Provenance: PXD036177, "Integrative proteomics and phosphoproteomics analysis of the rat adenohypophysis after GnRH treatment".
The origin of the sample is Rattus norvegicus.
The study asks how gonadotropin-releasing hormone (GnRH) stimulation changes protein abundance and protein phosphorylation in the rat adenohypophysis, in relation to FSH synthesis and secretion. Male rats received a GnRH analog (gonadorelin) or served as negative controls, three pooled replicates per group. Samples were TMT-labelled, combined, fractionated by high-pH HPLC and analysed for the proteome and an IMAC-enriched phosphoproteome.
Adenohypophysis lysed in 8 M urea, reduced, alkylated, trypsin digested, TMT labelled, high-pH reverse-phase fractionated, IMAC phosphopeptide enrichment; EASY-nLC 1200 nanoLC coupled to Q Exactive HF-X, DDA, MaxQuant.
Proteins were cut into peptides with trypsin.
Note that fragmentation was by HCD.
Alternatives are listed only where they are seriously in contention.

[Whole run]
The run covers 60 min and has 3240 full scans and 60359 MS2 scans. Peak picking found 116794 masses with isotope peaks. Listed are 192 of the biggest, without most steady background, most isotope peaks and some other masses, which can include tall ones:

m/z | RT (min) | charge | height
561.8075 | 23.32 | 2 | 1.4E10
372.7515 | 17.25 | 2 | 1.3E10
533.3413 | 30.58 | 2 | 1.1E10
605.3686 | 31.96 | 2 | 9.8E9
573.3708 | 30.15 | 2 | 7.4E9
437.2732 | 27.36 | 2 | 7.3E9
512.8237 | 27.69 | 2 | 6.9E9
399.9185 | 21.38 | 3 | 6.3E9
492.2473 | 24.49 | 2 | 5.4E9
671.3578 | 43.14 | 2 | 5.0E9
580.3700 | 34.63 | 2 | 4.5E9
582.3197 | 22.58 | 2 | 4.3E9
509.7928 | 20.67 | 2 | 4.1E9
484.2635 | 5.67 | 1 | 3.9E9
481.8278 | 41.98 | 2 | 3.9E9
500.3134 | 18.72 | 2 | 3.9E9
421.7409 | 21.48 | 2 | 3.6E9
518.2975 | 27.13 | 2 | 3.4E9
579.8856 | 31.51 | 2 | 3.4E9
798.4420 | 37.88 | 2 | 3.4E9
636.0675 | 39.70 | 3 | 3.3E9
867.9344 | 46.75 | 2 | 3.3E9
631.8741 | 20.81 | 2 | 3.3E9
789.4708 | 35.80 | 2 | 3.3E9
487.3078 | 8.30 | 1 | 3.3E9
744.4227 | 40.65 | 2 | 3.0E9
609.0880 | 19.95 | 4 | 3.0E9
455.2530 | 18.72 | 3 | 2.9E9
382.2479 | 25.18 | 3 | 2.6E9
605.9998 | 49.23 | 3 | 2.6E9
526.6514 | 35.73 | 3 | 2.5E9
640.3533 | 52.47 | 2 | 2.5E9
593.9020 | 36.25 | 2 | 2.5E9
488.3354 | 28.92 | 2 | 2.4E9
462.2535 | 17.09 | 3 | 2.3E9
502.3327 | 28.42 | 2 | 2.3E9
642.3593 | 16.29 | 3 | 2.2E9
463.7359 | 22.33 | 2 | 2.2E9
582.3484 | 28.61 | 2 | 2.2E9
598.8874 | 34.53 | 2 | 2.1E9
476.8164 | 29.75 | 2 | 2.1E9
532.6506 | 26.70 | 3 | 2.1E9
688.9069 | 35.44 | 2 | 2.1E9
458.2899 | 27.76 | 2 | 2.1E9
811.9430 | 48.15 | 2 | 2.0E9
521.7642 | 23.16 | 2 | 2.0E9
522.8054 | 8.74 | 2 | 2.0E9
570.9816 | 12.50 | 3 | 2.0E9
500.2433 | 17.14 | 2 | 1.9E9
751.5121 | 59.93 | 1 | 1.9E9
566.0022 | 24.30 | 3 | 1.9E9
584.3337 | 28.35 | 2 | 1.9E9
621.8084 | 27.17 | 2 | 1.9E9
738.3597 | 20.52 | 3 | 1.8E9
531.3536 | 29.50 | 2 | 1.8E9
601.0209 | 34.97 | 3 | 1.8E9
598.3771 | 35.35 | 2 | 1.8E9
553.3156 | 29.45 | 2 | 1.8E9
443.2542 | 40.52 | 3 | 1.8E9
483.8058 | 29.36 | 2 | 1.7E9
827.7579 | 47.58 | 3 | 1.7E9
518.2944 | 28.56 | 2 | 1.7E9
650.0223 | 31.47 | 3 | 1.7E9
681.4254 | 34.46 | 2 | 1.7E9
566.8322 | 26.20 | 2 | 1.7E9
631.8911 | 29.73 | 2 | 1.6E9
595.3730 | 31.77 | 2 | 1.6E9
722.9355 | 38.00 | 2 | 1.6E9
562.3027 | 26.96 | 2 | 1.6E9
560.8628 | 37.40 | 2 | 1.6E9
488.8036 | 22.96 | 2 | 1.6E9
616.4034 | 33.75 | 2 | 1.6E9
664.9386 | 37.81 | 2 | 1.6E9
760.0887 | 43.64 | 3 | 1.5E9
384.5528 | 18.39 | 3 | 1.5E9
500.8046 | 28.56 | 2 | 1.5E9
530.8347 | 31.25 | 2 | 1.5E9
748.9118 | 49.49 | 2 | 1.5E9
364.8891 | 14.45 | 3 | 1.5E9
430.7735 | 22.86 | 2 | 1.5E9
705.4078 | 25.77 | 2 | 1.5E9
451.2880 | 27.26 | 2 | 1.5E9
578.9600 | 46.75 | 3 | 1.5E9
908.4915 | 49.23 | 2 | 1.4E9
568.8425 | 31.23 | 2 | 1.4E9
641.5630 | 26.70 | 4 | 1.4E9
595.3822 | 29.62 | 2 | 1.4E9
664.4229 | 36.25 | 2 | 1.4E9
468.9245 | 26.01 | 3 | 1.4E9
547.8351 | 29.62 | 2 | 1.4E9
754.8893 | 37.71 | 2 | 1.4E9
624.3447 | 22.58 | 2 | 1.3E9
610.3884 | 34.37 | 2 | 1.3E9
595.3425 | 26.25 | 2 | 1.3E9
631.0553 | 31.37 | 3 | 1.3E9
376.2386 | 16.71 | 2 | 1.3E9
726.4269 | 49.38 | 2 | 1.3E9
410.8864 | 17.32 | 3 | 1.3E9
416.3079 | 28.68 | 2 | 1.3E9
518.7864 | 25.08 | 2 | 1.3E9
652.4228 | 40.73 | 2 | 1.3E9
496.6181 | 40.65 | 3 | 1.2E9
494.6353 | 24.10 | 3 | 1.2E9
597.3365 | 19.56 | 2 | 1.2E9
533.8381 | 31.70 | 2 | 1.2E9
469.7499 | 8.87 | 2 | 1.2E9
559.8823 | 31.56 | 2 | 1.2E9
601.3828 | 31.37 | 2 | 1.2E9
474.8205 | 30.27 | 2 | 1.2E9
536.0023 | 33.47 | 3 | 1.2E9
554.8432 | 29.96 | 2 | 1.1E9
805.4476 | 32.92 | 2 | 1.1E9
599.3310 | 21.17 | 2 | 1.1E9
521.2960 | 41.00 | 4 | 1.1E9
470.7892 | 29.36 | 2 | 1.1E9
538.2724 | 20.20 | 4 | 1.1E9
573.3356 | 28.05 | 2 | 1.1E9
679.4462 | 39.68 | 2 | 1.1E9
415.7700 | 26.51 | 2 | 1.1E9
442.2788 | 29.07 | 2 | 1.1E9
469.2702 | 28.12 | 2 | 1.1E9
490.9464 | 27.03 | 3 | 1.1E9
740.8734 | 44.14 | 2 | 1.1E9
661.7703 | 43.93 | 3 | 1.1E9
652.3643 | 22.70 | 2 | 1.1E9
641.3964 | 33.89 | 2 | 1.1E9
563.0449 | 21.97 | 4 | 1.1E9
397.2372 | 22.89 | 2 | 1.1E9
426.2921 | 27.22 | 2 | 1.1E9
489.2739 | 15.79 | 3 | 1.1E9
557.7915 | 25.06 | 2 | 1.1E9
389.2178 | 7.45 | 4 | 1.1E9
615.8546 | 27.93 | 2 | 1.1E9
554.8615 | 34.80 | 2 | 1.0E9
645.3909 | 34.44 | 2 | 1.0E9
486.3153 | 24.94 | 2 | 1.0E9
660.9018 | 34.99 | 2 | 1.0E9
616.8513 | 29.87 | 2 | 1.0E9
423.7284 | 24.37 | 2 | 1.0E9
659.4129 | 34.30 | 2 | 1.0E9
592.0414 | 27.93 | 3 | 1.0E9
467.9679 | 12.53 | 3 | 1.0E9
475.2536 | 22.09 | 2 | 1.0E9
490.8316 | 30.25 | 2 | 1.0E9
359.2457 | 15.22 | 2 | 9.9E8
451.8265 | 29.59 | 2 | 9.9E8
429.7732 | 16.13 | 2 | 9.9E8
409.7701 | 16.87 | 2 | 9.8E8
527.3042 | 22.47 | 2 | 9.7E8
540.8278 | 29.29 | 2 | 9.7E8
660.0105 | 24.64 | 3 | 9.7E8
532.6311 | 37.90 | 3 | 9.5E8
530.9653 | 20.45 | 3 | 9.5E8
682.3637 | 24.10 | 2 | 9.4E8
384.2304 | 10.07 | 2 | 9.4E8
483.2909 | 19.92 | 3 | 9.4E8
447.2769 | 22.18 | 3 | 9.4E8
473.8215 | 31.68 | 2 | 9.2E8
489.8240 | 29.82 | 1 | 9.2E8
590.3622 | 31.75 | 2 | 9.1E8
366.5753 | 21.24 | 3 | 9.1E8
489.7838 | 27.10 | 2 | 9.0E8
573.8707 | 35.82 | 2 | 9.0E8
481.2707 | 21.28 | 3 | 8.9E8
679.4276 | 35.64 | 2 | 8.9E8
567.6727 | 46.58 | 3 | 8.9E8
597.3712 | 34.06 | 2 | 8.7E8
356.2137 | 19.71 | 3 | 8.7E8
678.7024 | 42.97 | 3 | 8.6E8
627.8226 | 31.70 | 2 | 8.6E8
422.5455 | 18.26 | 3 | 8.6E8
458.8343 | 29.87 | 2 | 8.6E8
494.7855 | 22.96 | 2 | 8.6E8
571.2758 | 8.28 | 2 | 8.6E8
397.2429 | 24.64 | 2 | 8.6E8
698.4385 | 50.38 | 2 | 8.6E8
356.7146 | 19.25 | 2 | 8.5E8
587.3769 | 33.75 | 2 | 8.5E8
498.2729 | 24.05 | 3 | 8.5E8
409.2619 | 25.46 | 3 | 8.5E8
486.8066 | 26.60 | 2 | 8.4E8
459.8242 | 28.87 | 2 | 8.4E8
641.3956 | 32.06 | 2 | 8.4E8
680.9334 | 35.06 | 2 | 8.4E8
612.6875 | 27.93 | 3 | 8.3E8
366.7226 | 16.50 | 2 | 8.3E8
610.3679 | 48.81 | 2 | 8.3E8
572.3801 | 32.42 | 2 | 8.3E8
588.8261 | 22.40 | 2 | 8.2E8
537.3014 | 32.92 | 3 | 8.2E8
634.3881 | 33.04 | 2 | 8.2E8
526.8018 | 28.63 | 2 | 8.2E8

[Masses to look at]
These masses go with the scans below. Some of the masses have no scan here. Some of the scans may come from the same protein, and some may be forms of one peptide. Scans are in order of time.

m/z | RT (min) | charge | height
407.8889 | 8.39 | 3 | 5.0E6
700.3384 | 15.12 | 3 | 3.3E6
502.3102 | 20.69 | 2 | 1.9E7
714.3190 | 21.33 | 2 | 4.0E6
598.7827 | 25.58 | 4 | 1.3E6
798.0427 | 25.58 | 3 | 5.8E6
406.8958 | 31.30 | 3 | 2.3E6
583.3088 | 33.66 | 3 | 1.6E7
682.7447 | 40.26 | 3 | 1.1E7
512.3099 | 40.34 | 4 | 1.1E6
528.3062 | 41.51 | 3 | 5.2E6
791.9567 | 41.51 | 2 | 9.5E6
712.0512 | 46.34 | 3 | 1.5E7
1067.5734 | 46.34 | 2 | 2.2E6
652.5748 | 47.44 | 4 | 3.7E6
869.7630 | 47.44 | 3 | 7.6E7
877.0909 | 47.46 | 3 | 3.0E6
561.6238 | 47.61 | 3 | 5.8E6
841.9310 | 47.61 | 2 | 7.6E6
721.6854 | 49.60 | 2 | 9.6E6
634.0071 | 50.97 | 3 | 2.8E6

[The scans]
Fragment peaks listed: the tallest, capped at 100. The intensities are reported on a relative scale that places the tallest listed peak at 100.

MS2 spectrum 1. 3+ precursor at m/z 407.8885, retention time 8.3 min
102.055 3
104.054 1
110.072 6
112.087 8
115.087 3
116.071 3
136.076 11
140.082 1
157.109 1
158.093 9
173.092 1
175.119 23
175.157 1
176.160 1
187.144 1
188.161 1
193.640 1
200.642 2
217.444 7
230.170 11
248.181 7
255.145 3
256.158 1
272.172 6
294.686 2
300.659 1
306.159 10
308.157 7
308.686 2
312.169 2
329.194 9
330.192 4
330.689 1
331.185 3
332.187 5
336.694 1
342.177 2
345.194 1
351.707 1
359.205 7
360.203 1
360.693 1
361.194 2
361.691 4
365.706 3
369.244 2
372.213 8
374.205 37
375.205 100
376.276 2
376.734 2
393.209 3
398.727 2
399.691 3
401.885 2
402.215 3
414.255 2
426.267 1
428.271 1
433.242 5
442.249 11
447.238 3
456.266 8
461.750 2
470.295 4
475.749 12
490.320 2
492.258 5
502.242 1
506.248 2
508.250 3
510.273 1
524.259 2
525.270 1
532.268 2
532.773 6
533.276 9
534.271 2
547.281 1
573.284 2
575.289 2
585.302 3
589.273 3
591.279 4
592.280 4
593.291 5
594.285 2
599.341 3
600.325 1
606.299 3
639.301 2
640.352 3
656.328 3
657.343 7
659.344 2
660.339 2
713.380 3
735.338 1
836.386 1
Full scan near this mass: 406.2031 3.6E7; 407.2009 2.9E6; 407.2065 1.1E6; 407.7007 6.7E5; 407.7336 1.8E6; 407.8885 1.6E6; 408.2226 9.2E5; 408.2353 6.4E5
Match: [TMT6plex]-RTENYGPR [99%]
Explained peaks: {"y1": 175.119, "y2": 272.172, "y3": 329.194, "y4": 492.258, "y5": 606.299, "y6": 735.338, "y7": 836.386, "b1++": 193.640, "b3++": 308.686, "b4++": 365.706, "b5++": 447.238, "b6++": 475.749, "y1-H2O": 157.109, "y1-NH3": 158.093, "y2-NH3": 255.145, "y3-NH3": 312.169, "y5-NH3": 589.273, "b2-NH3": 470.295, "b3-NH3": 599.341, "b4-NH3": 713.380, "precursor-H2O+++": 401.885, "precursor-NH3+++": 402.215, "immonium E": 102.055, "immonium R-NH3": 112.087, "immonium Y": 136.076, "whole tag": 230.170}

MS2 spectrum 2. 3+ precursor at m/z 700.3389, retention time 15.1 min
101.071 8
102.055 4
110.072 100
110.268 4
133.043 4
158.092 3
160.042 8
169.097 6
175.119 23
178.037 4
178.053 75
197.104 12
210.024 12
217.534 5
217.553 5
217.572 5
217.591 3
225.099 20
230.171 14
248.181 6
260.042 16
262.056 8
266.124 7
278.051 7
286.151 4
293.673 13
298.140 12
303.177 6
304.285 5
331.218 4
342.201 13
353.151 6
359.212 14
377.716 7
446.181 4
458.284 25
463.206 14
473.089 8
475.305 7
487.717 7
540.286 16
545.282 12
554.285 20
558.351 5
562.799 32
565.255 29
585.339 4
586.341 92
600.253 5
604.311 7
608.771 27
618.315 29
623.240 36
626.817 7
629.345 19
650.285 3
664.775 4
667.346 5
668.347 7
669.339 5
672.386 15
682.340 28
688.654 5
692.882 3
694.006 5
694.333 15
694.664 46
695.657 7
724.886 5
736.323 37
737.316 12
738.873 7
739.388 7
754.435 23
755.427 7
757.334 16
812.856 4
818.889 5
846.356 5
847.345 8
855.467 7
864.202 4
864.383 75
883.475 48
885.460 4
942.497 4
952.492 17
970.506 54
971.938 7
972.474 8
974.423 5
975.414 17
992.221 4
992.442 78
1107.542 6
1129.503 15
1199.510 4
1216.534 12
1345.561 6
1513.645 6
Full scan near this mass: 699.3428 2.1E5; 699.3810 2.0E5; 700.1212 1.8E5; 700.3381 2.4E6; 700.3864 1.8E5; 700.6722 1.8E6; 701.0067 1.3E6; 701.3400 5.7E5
Match: [TMT6plex]-EVQPAESHQQLC[Carbamidomethyl]C[Carbamidomethyl]QR [99%]
Explained peaks: {"y1": 175.119, "y2": 303.177, "y3": 463.206, "y4": 623.240, "y5": 736.323, "y6": 864.383, "y7": 992.442, "y8": 1129.503, "y8++": 565.255, "y9": 1216.534, "y9++": 608.771, "y10": 1345.561, "y12": 1513.645, "y12++": 757.334, "b1": 359.212, "b2": 458.284, "b3": 586.341, "b5": 754.435, "b6": 883.475, "b7": 970.506, "b8++": 554.285, "b9++": 618.315, "b10++": 682.340, "y1-NH3": 158.092, "y2-NH3": 286.151, "y3-NH3": 446.181, "y6-NH3": 847.345, "y7-NH3": 975.414, "y9-NH3": 1199.510, "y9-NH3++": 600.253, "y10-NH3++": 664.775, "y13-NH3++": 812.856, "b7-H2O": 952.492, "b8-H2O++": 545.282, "a1": 331.218, "a3": 558.351, "precursor-H2O+++": 694.333, "precursor-NH3+++": 694.664, "internal PA": 169.097, "internal SH-CO": 197.104, "internal SH": 225.099, "internal HQ": 266.124, "internal PAE": 298.140, "internal PAESHQ": 650.285, "immonium Q": 101.071, "immonium E": 102.055, "immonium H": 110.072, "immonium C(cam)": 133.043, "whole tag": 230.171}

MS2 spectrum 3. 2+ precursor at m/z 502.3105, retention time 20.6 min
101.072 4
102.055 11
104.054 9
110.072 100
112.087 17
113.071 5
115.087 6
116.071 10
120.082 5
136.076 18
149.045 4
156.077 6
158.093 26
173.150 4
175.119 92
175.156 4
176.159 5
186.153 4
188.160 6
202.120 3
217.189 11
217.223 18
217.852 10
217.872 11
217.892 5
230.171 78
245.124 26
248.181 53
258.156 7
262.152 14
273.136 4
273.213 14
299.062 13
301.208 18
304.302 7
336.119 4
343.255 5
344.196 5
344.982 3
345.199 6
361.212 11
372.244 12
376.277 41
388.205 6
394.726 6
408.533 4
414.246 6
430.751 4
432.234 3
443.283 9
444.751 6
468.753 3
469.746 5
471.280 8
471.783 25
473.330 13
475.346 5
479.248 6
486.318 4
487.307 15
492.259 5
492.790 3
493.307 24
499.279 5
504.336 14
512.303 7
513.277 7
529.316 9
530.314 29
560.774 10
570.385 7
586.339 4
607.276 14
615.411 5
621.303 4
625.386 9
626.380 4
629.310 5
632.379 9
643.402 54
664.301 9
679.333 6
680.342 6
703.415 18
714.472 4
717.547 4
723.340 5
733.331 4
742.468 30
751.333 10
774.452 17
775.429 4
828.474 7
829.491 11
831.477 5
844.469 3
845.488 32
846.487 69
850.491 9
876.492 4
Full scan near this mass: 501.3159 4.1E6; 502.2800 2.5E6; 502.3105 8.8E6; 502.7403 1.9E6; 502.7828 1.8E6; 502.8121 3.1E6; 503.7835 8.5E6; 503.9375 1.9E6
Match: [TMT6plex]-AAASLVSR [99%]
Explained peaks: {"y1": 175.119, "y2": 262.152, "y6": 632.379, "y7": 703.415, "b1": 301.208, "b2": 372.244, "b3": 443.283, "b4": 530.314, "b5": 643.402, "b6": 742.468, "b7": 829.491, "y1-NH3": 158.093, "y2-NH3": 245.124, "y3-NH3": 344.196, "b4-H2O": 512.303, "b5-H2O": 625.386, "a1": 273.213, "a6": 714.472, "precursor-H2O++": 493.307, "immonium R-NH3": 112.087, "whole tag": 230.171}

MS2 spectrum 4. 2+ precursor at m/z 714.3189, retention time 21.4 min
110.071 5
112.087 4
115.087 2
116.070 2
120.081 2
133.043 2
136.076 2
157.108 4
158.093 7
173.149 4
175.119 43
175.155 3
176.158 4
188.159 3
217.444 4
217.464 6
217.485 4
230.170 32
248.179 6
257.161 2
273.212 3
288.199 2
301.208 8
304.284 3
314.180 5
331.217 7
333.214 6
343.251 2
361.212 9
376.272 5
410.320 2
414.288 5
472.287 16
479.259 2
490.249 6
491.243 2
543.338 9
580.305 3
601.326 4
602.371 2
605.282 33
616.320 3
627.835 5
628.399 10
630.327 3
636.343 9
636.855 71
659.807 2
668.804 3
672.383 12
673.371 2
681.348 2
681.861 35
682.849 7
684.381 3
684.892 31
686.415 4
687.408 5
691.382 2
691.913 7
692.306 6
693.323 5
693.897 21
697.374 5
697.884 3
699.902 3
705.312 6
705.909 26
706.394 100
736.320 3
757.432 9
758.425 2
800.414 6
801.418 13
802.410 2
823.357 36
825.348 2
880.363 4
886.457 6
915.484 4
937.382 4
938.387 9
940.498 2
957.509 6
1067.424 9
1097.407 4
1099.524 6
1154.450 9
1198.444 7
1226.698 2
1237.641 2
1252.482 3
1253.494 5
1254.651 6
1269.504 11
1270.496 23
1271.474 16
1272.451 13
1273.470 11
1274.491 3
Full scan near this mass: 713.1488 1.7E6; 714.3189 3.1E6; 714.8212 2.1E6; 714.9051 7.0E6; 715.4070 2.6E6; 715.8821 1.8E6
Match: [TMT6plex]-MEDSMGGC[Carbamidomethyl]GVR [99%]
Explained peaks: {"y1": 175.119, "y4": 491.243, "y7": 736.320, "y9": 938.387, "y10": 1067.424, "b1": 361.212, "b2": 490.249, "b3": 605.282, "b4": 692.306, "b5": 823.357, "b6": 880.363, "b7": 937.382, "b8": 1097.407, "b9": 1154.450, "b10": 1253.494, "y1-H2O": 157.108, "y1-NH3": 158.093, "y2-NH3": 257.161, "y3-NH3": 314.180, "a1": 333.214, "precursor-H2O++": 705.312, "immonium R-NH3": 112.087, "immonium C(cam)": 133.043, "whole tag": 230.170}

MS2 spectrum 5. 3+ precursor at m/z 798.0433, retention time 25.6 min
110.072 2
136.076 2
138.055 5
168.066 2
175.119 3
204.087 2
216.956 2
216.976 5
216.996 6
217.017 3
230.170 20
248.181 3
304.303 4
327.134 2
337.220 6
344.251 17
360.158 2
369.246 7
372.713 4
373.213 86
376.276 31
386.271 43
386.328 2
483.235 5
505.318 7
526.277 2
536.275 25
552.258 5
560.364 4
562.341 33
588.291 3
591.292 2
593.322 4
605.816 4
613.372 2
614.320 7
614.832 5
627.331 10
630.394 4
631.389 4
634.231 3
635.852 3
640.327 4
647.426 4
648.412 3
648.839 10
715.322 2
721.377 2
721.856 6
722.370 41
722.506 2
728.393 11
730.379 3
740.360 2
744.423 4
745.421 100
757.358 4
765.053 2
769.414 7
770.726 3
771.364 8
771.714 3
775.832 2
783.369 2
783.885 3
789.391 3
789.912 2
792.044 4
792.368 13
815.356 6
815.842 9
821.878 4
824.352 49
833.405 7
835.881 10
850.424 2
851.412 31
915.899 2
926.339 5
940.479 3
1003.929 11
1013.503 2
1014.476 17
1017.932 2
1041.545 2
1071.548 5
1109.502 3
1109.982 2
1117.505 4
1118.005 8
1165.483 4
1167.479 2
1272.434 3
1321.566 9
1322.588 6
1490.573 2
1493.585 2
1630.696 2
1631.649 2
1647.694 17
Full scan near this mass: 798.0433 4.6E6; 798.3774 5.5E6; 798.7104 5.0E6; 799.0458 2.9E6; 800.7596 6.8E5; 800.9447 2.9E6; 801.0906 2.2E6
Match: [TMT6plex]-RPFDPNDRC[Trioxidation]YEC[Carbamidomethyl]GEK[TMT6plex] [90%]
Explained peaks: {"y1": 376.276, "y2": 505.318, "y3": 562.341, "y4": 722.370, "y5": 851.412, "y6": 1014.476, "y7": 1165.483, "y8": 1321.566, "y10++": 775.832, "y11": 1647.694, "y11++": 824.352, "y14++": 1003.929, "b1": 386.271, "b3": 630.394, "b4": 745.421, "b4++": 373.213, "b7": 1071.548, "b7++": 536.275, "b8++": 614.320, "b10++": 771.364, "b11++": 835.881, "b12++": 915.899, "y5-H2O": 833.405, "y11-H2O++": 815.356, "y11-NH3++": 815.842, "b3-NH3": 613.372, "b4-NH3": 728.393, "b8-NH3++": 605.816, "precursor-H2O+++": 792.044, "precursor-NH3+++": 792.368, "internal PFD": 360.158, "immonium Y": 136.076, "whole tag": 230.170}

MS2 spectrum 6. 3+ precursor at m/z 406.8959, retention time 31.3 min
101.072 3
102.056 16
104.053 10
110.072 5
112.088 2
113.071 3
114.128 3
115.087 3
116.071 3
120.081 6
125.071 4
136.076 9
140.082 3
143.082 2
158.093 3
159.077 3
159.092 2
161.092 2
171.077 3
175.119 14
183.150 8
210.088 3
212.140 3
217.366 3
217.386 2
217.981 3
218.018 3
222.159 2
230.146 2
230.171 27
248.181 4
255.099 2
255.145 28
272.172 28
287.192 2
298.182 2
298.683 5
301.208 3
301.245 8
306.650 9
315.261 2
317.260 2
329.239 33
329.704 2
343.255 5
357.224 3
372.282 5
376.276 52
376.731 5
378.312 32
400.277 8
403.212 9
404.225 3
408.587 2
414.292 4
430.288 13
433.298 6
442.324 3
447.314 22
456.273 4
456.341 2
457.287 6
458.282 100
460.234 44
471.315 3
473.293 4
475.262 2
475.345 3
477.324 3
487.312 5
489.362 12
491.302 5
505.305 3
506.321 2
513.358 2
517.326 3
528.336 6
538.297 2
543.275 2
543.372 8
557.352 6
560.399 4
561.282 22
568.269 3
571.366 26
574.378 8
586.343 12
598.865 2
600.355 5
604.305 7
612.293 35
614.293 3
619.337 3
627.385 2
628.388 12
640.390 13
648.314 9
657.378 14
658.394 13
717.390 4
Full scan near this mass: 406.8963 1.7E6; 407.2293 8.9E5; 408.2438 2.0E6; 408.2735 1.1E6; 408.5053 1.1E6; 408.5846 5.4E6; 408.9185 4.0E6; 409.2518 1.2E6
Match: [TMT6plex]-VELSTGMPR [99%]
Explained peaks: {"y1": 175.119, "y2": 272.172, "y3": 403.212, "y4": 460.234, "y5": 561.282, "y6": 648.314, "b1": 329.239, "b2": 458.282, "b3": 571.366, "b4": 658.394, "y1-NH3": 158.093, "y2-NH3": 255.145, "y5-H2O": 543.275, "b4-H2O": 640.390, "a1": 301.245, "a2": 430.288, "a3": 543.372, "internal TG": 159.077, "immonium E": 102.056, "immonium M": 104.053, "immonium R-NH3": 112.088, "whole tag": 230.171}

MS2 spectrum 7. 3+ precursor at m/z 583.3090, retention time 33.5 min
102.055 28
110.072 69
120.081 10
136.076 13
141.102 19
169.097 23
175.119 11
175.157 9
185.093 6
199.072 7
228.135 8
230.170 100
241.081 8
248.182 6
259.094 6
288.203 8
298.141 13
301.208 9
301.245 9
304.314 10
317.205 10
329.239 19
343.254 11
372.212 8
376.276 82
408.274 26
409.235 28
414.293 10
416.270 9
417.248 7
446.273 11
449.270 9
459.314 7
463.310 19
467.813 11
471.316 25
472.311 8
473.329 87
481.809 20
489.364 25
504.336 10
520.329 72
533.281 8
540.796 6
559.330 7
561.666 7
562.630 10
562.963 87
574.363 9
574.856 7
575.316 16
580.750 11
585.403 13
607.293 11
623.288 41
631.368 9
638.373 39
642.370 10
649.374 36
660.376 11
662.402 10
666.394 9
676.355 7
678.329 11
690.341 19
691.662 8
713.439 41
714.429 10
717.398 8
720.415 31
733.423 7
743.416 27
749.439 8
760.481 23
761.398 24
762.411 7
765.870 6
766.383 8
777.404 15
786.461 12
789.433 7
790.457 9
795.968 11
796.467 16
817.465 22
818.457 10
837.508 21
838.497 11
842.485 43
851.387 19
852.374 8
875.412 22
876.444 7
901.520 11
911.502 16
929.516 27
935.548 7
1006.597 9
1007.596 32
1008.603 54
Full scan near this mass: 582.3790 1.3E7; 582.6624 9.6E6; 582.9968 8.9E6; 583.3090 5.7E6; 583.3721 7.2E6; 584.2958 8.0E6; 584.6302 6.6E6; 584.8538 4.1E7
Match: [TMT6plex]-DYDPMHGDVIK[TMT6plex] [98%]
Explained peaks: {"y1": 376.276, "y2": 489.364, "y5": 760.481, "y6++": 449.270, "b3": 623.288, "b5": 851.387, "b8++": 580.750, "a1": 317.205, "immonium H": 110.072, "immonium Y": 136.076, "whole tag": 230.170}

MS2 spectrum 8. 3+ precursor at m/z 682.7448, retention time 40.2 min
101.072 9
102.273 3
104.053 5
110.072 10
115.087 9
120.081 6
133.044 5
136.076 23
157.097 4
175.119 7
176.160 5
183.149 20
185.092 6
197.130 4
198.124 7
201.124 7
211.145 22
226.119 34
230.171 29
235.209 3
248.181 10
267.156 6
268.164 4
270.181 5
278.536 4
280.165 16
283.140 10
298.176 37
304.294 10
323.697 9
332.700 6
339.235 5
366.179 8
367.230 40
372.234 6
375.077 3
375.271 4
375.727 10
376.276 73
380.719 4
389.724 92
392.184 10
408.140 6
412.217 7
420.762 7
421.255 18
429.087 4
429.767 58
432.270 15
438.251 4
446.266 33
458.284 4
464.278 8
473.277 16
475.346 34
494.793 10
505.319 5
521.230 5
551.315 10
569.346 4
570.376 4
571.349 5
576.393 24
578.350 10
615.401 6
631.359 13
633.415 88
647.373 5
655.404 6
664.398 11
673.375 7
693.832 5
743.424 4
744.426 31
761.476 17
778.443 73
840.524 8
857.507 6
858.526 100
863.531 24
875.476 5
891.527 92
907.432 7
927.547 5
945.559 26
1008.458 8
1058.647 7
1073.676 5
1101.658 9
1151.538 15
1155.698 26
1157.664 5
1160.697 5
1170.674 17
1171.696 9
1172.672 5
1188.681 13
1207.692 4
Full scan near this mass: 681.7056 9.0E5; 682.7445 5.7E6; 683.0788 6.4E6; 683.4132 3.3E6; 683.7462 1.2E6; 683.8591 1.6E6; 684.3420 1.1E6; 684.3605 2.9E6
Match: [TMT6plex]-HPSLNIPLSPQGTVK[TMT6plex] [99%]
Explained peaks: {"y1": 376.276, "y2": 475.346, "y3": 576.393, "y4": 633.415, "y5": 761.476, "y6": 858.526, "y6++": 429.767, "y7": 945.559, "y7++": 473.277, "y8": 1058.647, "y9": 1155.698, "y9++": 578.350, "b1": 367.230, "b2": 464.278, "b3": 551.315, "b4": 664.398, "b4++": 332.700, "b5": 778.443, "b5++": 389.724, "b6": 891.527, "b6++": 446.266, "b7++": 494.793, "b8": 1101.658, "y4-H2O": 615.401, "y5-H2O++": 372.234, "y6-H2O": 840.524, "y6-H2O++": 420.762, "y6-NH3++": 421.255, "y7-H2O": 927.547, "y9-H2O++": 569.346, "b3-H2O++": 267.156, "b4-H2O++": 323.697, "b5-H2O++": 380.719, "b9-H2O": 1170.674, "a1": 339.235, "a6": 863.531, "internal PS-CO": 157.097, "internal IP-CO": 183.149, "internal PS": 185.092, "internal PQ-CO": 198.124, "internal SL": 201.124, "internal IP": 211.145, "internal PQ": 226.119, "internal PSL-H2O": 280.165, "internal PQG": 283.140, "internal PSL": 298.176, "internal PSLN": 412.217, "immonium Q": 101.072, "immonium H": 110.072, "whole tag": 230.171}

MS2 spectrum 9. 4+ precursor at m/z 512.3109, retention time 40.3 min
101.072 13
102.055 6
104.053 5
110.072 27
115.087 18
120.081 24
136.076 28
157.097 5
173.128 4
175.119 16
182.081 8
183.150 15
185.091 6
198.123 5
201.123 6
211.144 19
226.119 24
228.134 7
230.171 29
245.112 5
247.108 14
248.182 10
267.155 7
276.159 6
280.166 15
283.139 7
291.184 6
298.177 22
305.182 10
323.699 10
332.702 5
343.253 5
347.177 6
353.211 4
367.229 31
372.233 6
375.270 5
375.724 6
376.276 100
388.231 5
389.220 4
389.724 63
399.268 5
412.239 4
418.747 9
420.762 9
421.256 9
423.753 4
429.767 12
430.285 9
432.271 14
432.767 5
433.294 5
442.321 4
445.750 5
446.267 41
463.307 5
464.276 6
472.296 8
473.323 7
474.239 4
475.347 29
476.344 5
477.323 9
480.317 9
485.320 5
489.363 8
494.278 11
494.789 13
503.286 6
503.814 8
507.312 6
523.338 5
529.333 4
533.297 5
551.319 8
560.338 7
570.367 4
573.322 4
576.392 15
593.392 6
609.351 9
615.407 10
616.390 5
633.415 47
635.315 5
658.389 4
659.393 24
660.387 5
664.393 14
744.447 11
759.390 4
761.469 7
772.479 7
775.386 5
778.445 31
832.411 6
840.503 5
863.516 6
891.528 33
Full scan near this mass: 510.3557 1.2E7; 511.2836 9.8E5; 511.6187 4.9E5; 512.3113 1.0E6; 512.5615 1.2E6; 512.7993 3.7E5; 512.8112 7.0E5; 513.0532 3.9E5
Same neutral mass as scan 8, at another charge and at about the same time. Shared peaks include that scan's b6++, b7++, y1, y2, y3, y4, y5 and y6++.
Match: [TMT6plex]-HPSLNIPLSPQGTVK[TMT6plex] [99%]
Explained peaks: {"y1": 376.276, "y2": 475.347, "y3": 576.392, "y4": 633.415, "y5": 761.469, "y6++": 429.767, "y14++": 840.503, "b1": 367.229, "b2": 464.276, "b3": 551.319, "b3++": 276.159, "b4": 664.393, "b4++": 332.702, "b5": 778.445, "b5++": 389.724, "b6": 891.528, "b6++": 446.267, "b7++": 494.789, "y4-H2O": 615.407, "y4-NH3": 616.390, "y5-NH3": 744.447, "y5-H2O++": 372.233, "y6-H2O++": 420.762, "y6-NH3++": 421.256, "b3-H2O": 533.297, "b3-H2O++": 267.155, "b4-H2O++": 323.699, "internal PS-CO": 157.097, "internal SL-CO": 173.128, "internal IP-CO": 183.150, "internal PS": 185.091, "internal PQ-CO": 198.123, "internal SL": 201.123, "internal IP": 211.144, "internal PQ": 226.119, "internal LN": 228.134, "internal PSL-H2O": 280.166, "internal PQG": 283.139, "internal PSL": 298.177, "immonium Q": 101.072, "immonium H": 110.072, "whole tag": 230.171}

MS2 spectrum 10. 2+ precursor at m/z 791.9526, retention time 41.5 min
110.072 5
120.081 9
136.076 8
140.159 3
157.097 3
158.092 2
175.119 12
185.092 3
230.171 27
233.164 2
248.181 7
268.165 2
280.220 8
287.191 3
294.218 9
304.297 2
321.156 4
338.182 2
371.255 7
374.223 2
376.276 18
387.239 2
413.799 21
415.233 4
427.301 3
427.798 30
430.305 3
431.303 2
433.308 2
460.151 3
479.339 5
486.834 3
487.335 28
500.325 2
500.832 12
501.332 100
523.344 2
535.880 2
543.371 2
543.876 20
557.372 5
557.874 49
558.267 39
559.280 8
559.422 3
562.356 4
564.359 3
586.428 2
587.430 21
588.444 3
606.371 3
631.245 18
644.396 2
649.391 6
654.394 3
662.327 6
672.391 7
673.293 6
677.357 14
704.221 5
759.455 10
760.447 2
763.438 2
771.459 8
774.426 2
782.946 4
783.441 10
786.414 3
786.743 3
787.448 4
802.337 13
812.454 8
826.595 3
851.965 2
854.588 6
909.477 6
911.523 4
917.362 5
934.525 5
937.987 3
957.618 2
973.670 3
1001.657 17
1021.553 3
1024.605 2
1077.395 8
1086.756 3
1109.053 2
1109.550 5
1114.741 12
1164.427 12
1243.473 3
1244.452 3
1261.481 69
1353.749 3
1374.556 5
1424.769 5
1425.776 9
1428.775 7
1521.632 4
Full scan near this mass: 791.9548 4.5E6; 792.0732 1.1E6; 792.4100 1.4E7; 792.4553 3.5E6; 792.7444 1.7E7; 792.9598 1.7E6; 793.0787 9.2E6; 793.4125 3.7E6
Match: [TMT6plex]-GSGQLVYSWK[TMT6plex] [90%]
Explained peaks: {"y1": 376.276, "y2": 562.356, "y3": 649.391, "y4": 812.454, "y5": 911.523, "y6": 1024.605, "b1": 287.191, "b2": 374.223, "b5": 672.391, "b6": 771.459, "b7": 934.525, "b8": 1021.553, "a5": 644.396, "precursor-H2O++": 782.946, "precursor-NH3++": 783.441, "immonium Y": 136.076, "whole tag": 230.171}
Likely also present: [TMT6plex]-K[TMT6plex]PGIFIPSC[Carbamidomethyl]DEDGYYR, charge 3, m/z 792.41; its peaks: y1 175.119, y2 338.182, y4 558.267, y5 673.293, y6 802.337, b4 854.588, y7 917.362, b5 1001.657, y8 1077.395, b6 1114.741, y9 1164.427, y10 1261.481, y12 1521.632

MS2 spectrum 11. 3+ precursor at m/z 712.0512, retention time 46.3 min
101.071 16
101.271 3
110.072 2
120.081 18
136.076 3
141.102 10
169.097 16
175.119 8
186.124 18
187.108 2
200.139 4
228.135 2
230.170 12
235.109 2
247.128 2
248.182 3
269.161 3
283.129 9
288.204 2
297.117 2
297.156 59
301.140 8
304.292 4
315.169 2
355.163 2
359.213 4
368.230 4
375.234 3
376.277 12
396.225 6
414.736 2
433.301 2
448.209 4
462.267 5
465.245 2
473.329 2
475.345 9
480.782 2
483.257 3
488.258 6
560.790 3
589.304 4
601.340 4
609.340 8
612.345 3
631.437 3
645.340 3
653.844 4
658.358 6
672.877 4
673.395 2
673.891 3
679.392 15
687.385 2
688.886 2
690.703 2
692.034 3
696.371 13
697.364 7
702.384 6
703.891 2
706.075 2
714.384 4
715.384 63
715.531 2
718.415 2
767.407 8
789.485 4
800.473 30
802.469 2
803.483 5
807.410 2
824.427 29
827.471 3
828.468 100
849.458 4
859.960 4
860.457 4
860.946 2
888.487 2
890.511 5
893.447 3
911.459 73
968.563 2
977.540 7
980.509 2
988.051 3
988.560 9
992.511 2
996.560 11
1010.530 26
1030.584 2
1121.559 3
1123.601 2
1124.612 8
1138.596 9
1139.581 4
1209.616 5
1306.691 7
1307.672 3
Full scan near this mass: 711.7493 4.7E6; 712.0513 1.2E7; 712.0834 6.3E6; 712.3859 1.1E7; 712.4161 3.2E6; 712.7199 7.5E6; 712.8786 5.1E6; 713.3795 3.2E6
Match: [TMT6plex]-EELGGIPAQVSGASFSSLR [99%]
Explained peaks: {"y1": 175.119, "y2": 288.204, "y3": 375.234, "y4": 462.267, "y5": 609.340, "y6": 696.371, "y7": 767.407, "y8": 824.427, "y9": 911.459, "y10": 1010.530, "y11": 1138.596, "y12": 1209.616, "y13": 1306.691, "y13++": 653.844, "b1": 359.213, "b2": 488.258, "b3": 601.340, "b4": 658.358, "b5": 715.384, "b6": 828.468, "b8": 996.560, "b9": 1124.612, "y8-NH3": 807.410, "y9-H2O": 893.447, "y10-H2O": 992.511, "y11-NH3": 1121.559, "y11-H2O++": 560.790, "a5": 687.385, "a6": 800.473, "a8": 968.563, "internal PA-CO": 141.102, "internal PA": 169.097, "internal VS": 187.108, "internal QV-CO": 200.139, "internal QV": 228.135, "internal SF": 235.109, "internal PAQ": 297.156, "internal QVS": 315.169, "internal PAQV": 396.225, "internal PAQVS": 483.257, "immonium Q": 101.071, "immonium F": 120.081, "whole tag": 230.170}

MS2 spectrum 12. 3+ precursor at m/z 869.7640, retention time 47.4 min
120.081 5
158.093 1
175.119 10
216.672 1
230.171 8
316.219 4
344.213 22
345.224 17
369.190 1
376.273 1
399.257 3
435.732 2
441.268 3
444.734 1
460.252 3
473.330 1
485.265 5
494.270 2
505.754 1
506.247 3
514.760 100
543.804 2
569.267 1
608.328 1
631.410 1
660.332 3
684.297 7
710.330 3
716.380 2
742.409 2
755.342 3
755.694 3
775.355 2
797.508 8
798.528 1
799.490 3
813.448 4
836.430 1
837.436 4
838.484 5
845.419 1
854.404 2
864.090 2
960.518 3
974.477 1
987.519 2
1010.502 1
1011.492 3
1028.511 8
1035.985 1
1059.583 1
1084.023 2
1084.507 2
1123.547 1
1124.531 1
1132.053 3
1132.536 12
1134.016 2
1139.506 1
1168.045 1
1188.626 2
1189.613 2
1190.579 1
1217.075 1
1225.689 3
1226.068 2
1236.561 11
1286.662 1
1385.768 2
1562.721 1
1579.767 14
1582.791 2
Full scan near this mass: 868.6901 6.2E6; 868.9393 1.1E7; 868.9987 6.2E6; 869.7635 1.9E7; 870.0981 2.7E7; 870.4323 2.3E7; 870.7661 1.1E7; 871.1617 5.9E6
Match: [TMT6plex]-NPPGFAFVEFEDPRDAEDAVR [99%]
Explained peaks: {"y1": 175.119, "y3": 345.224, "y4": 460.252, "y6": 660.332, "y7": 775.355, "y9": 1028.511, "y9++": 514.760, "y12++": 710.330, "y20++": 1132.536, "b1": 344.213, "b2": 441.268, "b5": 742.409, "b6": 813.448, "b7": 960.518, "b8": 1059.583, "b9": 1188.626, "b12": 1579.767, "b15++": 974.477, "b20++": 1217.075, "y1-NH3": 158.093, "y9-H2O": 1010.502, "y9-NH3": 1011.492, "y9-H2O++": 505.754, "y9-NH3++": 506.247, "a1": 316.219, "precursor-NH3+++": 864.090, "internal DPR": 369.190, "internal PRDAE": 569.267, "internal PRDAED": 684.297, "immonium F": 120.081, "whole tag": 230.171}

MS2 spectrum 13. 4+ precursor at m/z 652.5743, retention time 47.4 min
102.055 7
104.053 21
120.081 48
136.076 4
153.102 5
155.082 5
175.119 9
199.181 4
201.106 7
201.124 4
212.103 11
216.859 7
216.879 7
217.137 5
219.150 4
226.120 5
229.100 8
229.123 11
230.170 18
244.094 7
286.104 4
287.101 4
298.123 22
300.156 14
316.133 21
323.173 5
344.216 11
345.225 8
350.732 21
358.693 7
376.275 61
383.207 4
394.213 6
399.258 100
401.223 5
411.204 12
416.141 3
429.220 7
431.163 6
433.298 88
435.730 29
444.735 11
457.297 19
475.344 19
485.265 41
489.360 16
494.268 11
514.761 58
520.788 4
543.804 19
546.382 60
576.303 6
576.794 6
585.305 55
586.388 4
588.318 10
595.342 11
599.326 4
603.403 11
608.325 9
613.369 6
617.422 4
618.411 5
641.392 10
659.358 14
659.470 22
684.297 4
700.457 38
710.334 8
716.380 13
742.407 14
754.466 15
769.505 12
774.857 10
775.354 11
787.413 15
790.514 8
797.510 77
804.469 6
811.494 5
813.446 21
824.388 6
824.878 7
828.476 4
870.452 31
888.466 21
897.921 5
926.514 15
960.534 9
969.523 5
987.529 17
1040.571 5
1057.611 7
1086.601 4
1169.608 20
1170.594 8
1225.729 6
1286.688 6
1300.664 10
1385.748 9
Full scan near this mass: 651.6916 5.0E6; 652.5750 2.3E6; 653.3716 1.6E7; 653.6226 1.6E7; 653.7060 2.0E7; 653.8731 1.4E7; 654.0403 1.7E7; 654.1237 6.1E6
Same neutral mass as scan 12, at another charge and at about the same time. Recurring here: scan 12's b1, b5, b6, y1, y3, y7, y9++ and y12++.
Match: [TMT6plex]-NPPGFAFVEFEDPRDAEDAVR [90%]
Explained peaks: {"y1": 175.119, "y3": 345.225, "y7": 775.354, "y9++": 514.761, "y12++": 710.334, "y13++": 774.857, "y14++": 824.388, "y15++": 897.921, "b1": 344.216, "b4": 595.342, "b5": 742.407, "b6": 813.446, "immonium E": 102.055, "immonium F": 120.081, "whole tag": 230.170}
Likely also present: [TMT6plex]-GTEAAGATVVEAVPMSLPPQVK[TMT6plex], charge 4, m/z 653.37; its peaks: y1 376.275, y2 475.344, b4 588.318, y3 603.403, b5 659.358, y4 700.457, b6 716.380, b7 787.413, y5 797.510, b8 888.466, b9 987.529, b10 1086.601, y9 1225.729, b12 1286.688, b13 1385.748

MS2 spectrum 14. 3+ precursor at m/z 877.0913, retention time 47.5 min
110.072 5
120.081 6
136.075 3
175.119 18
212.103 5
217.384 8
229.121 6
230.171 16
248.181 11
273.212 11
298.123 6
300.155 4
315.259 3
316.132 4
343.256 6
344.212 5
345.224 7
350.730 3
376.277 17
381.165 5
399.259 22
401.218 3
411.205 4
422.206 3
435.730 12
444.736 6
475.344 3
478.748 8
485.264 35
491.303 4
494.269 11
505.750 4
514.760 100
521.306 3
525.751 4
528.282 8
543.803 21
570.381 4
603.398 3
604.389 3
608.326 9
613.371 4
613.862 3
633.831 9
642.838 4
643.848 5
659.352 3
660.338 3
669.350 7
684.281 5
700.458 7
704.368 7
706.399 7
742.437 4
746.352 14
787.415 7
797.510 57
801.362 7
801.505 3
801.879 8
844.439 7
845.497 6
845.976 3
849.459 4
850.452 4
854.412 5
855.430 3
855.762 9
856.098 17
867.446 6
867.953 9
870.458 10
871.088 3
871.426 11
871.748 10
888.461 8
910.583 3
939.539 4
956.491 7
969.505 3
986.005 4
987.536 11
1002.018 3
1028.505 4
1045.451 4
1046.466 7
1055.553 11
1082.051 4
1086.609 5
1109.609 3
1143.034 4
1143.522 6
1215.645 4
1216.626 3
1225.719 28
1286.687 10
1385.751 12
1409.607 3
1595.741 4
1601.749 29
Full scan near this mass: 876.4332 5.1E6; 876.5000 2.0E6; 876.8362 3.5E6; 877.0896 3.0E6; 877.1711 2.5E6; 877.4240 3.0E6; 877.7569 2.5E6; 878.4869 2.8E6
Match: [TMT6plex]-NPPGFAFVEFEDPRDAEDAVR with a sodium ion in place of a proton (+21.982 Da) (unlocalised) [30%]
Explained peaks: {"y1": 175.119, "y3": 345.224, "y6": 660.338, "y9": 1028.505, "y9++": 514.760, "y10": 1143.522, "y18++": 1046.466, "b1": 344.212, "b12": 1601.749, "b18++": 1143.034, "y9-H2O++": 505.750, "precursor-H2O+++": 871.088, "precursor-NH3+++": 871.426, "immonium F": 120.081, "whole tag": 230.171}

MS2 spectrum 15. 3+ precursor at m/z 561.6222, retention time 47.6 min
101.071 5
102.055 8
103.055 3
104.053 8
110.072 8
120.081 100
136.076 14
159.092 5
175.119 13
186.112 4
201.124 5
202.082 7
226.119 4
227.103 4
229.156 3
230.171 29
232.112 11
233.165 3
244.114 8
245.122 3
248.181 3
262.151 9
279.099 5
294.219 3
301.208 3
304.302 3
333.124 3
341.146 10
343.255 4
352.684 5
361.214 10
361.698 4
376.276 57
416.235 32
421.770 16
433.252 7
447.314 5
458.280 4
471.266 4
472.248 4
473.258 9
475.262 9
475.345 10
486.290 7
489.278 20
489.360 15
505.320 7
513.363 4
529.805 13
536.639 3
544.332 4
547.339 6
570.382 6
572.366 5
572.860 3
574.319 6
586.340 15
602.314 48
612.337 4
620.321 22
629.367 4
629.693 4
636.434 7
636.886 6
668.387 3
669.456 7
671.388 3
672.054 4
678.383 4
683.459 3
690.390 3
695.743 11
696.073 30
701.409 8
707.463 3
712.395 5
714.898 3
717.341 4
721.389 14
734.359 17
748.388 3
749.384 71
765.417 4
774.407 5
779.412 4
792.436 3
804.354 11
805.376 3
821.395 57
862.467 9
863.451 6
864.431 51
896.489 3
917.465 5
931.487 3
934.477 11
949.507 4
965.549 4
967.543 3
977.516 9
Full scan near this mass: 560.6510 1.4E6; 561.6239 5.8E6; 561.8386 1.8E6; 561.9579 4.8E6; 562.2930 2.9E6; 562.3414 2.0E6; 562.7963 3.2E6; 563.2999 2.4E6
Match: [TMT6plex]-ADWFISNMQVSR [99%]
Explained peaks: {"y1": 175.119, "y2": 262.151, "y4": 489.278, "y5": 620.321, "y6": 734.359, "y7": 821.395, "y8": 934.477, "b1": 301.208, "b2": 416.235, "b3": 602.314, "b4": 749.384, "b5": 862.467, "b6": 949.507, "y2-NH3": 245.122, "y4-H2O": 471.266, "y4-NH3": 472.248, "y6-NH3": 717.341, "b6-H2O": 931.487, "a3": 574.319, "a4": 721.389, "internal IS": 201.124, "internal SN": 202.082, "internal SNM": 333.124, "immonium Q": 101.071, "immonium M": 104.053, "immonium F": 120.081, "immonium W": 159.092, "whole tag": 230.171}

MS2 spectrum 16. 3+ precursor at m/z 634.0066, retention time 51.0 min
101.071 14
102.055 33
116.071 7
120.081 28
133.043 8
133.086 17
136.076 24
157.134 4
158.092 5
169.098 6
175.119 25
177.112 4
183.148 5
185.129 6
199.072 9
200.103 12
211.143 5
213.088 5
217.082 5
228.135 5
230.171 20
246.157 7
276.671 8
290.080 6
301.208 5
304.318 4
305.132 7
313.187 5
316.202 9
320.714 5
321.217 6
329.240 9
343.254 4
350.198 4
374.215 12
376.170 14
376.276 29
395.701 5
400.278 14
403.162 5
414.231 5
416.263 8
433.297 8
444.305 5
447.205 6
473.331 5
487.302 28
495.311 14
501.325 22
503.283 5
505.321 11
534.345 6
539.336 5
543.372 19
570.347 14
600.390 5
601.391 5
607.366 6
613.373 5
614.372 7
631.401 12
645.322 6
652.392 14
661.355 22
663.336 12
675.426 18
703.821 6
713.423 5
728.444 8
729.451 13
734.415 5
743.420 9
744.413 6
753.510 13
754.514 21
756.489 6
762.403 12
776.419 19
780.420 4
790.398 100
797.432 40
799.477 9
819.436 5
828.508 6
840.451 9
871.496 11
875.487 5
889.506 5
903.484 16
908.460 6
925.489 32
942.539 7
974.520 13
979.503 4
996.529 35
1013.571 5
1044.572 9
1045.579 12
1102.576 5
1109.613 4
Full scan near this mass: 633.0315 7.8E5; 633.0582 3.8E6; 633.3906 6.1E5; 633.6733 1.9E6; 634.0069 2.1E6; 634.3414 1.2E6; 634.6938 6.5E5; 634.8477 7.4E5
Match: [TMT6plex]-AVTC[Carbamidomethyl]EIAQYFLQAR via the M+1 peak [99%]
Explained peaks: {"y1": 175.119, "y2": 246.157, "y3": 374.215, "y4": 487.302, "y6": 797.432, "y7": 925.489, "y8": 996.529, "y9": 1109.613, "b1": 301.208, "b2": 400.278, "b3": 501.325, "b4": 661.355, "b5": 790.398, "b6": 903.484, "b7": 974.520, "b8": 1102.576, "y1-NH3": 158.092, "y7-NH3": 908.460, "y8-NH3": 979.503, "a3": 473.331, "a5": 762.403, "a6": 875.487, "internal IAQ": 313.187, "internal C[Carbamidomethyl]EI": 403.162, "immonium Q": 101.071, "immonium E": 102.055, "immonium F": 120.081, "immonium C(cam)": 133.043, "immonium Y": 136.076, "whole tag": 230.171}

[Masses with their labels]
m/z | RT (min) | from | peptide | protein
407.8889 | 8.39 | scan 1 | [TMT6plex]-RTENYGPR | Habp4
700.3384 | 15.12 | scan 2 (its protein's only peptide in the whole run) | [TMT6plex]-EVQPAESHQQLC[Carbamidomethyl]C[Carbamidomethyl]QR | Snx32 (rests on one peptide)
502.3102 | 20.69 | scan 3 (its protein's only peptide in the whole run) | [TMT6plex]-AAASLVSR | Ralgapa1 (rests on one peptide)
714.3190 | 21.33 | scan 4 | [TMT6plex]-MEDSMGGC[Carbamidomethyl]GVR | Habp4
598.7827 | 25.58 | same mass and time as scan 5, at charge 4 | [TMT6plex]-RPFDPNDRC[Trioxidation]YEC[Carbamidomethyl]GEK[TMT6plex] | Srsf7
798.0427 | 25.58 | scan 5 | [TMT6plex]-RPFDPNDRC[Trioxidation]YEC[Carbamidomethyl]GEK[TMT6plex] | Srsf7
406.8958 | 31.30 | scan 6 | [TMT6plex]-VELSTGMPR | Srsf7
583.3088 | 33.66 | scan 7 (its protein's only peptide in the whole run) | [TMT6plex]-DYDPMHGDVIK[TMT6plex] | Lyn (rests on one peptide)
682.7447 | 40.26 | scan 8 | [TMT6plex]-HPSLNIPLSPQGTVK[TMT6plex] | Tapbpl
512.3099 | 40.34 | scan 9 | [TMT6plex]-HPSLNIPLSPQGTVK[TMT6plex] | Tapbpl
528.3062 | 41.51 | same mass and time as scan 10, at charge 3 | [TMT6plex]-GSGQLVYSWK[TMT6plex] | Tapbpl
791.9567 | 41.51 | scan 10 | [TMT6plex]-GSGQLVYSWK[TMT6plex] | Tapbpl
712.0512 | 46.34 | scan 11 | [TMT6plex]-EELGGIPAQVSGASFSSLR | Tapbpl
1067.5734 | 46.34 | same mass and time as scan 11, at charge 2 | [TMT6plex]-EELGGIPAQVSGASFSSLR | Tapbpl
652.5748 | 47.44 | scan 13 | [TMT6plex]-NPPGFAFVEFEDPRDAEDAVR | Srsf7
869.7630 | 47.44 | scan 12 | [TMT6plex]-NPPGFAFVEFEDPRDAEDAVR | Srsf7
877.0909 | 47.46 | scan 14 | [TMT6plex]-NPPGFAFVEFEDPRDAEDAVR, carrying a sodium ion in place of a proton (+21.982 Da) at an undetermined site (only a guess) | Srsf7, if the peptide is right
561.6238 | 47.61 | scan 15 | [TMT6plex]-ADWFISNMQVSR | Tapbpl
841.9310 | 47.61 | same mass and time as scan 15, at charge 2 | [TMT6plex]-ADWFISNMQVSR | Tapbpl
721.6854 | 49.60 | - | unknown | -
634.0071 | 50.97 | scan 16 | [TMT6plex]-AVTC[Carbamidomethyl]EIAQYFLQAR via the M+1 peak | Tapbpl

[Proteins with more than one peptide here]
- Scans 1 and 4: 2 peptides of Intracellular hyaluronan-binding protein 4 (Habp4, A1L1K8). These scans cover residues 227-237 and 382-389 of its 411 residues.
- Scans 5, 6, 12 and 13: 3 peptides of Serine/arginine-rich splicing factor 7 (Srsf7, A6H9R6). These scans cover residues 45-65, 79-87 and 98-112 of its 238 residues. Scan 14 may belong here too.
- Scans 8, 9, 10, 11, 15 and 16: 5 peptides of Tapasin-related protein (Tapbpl, A6ILT2). These scans cover residues 119-132, 140-151, 173-187, 234-243 and 339-357 of its 446 residues.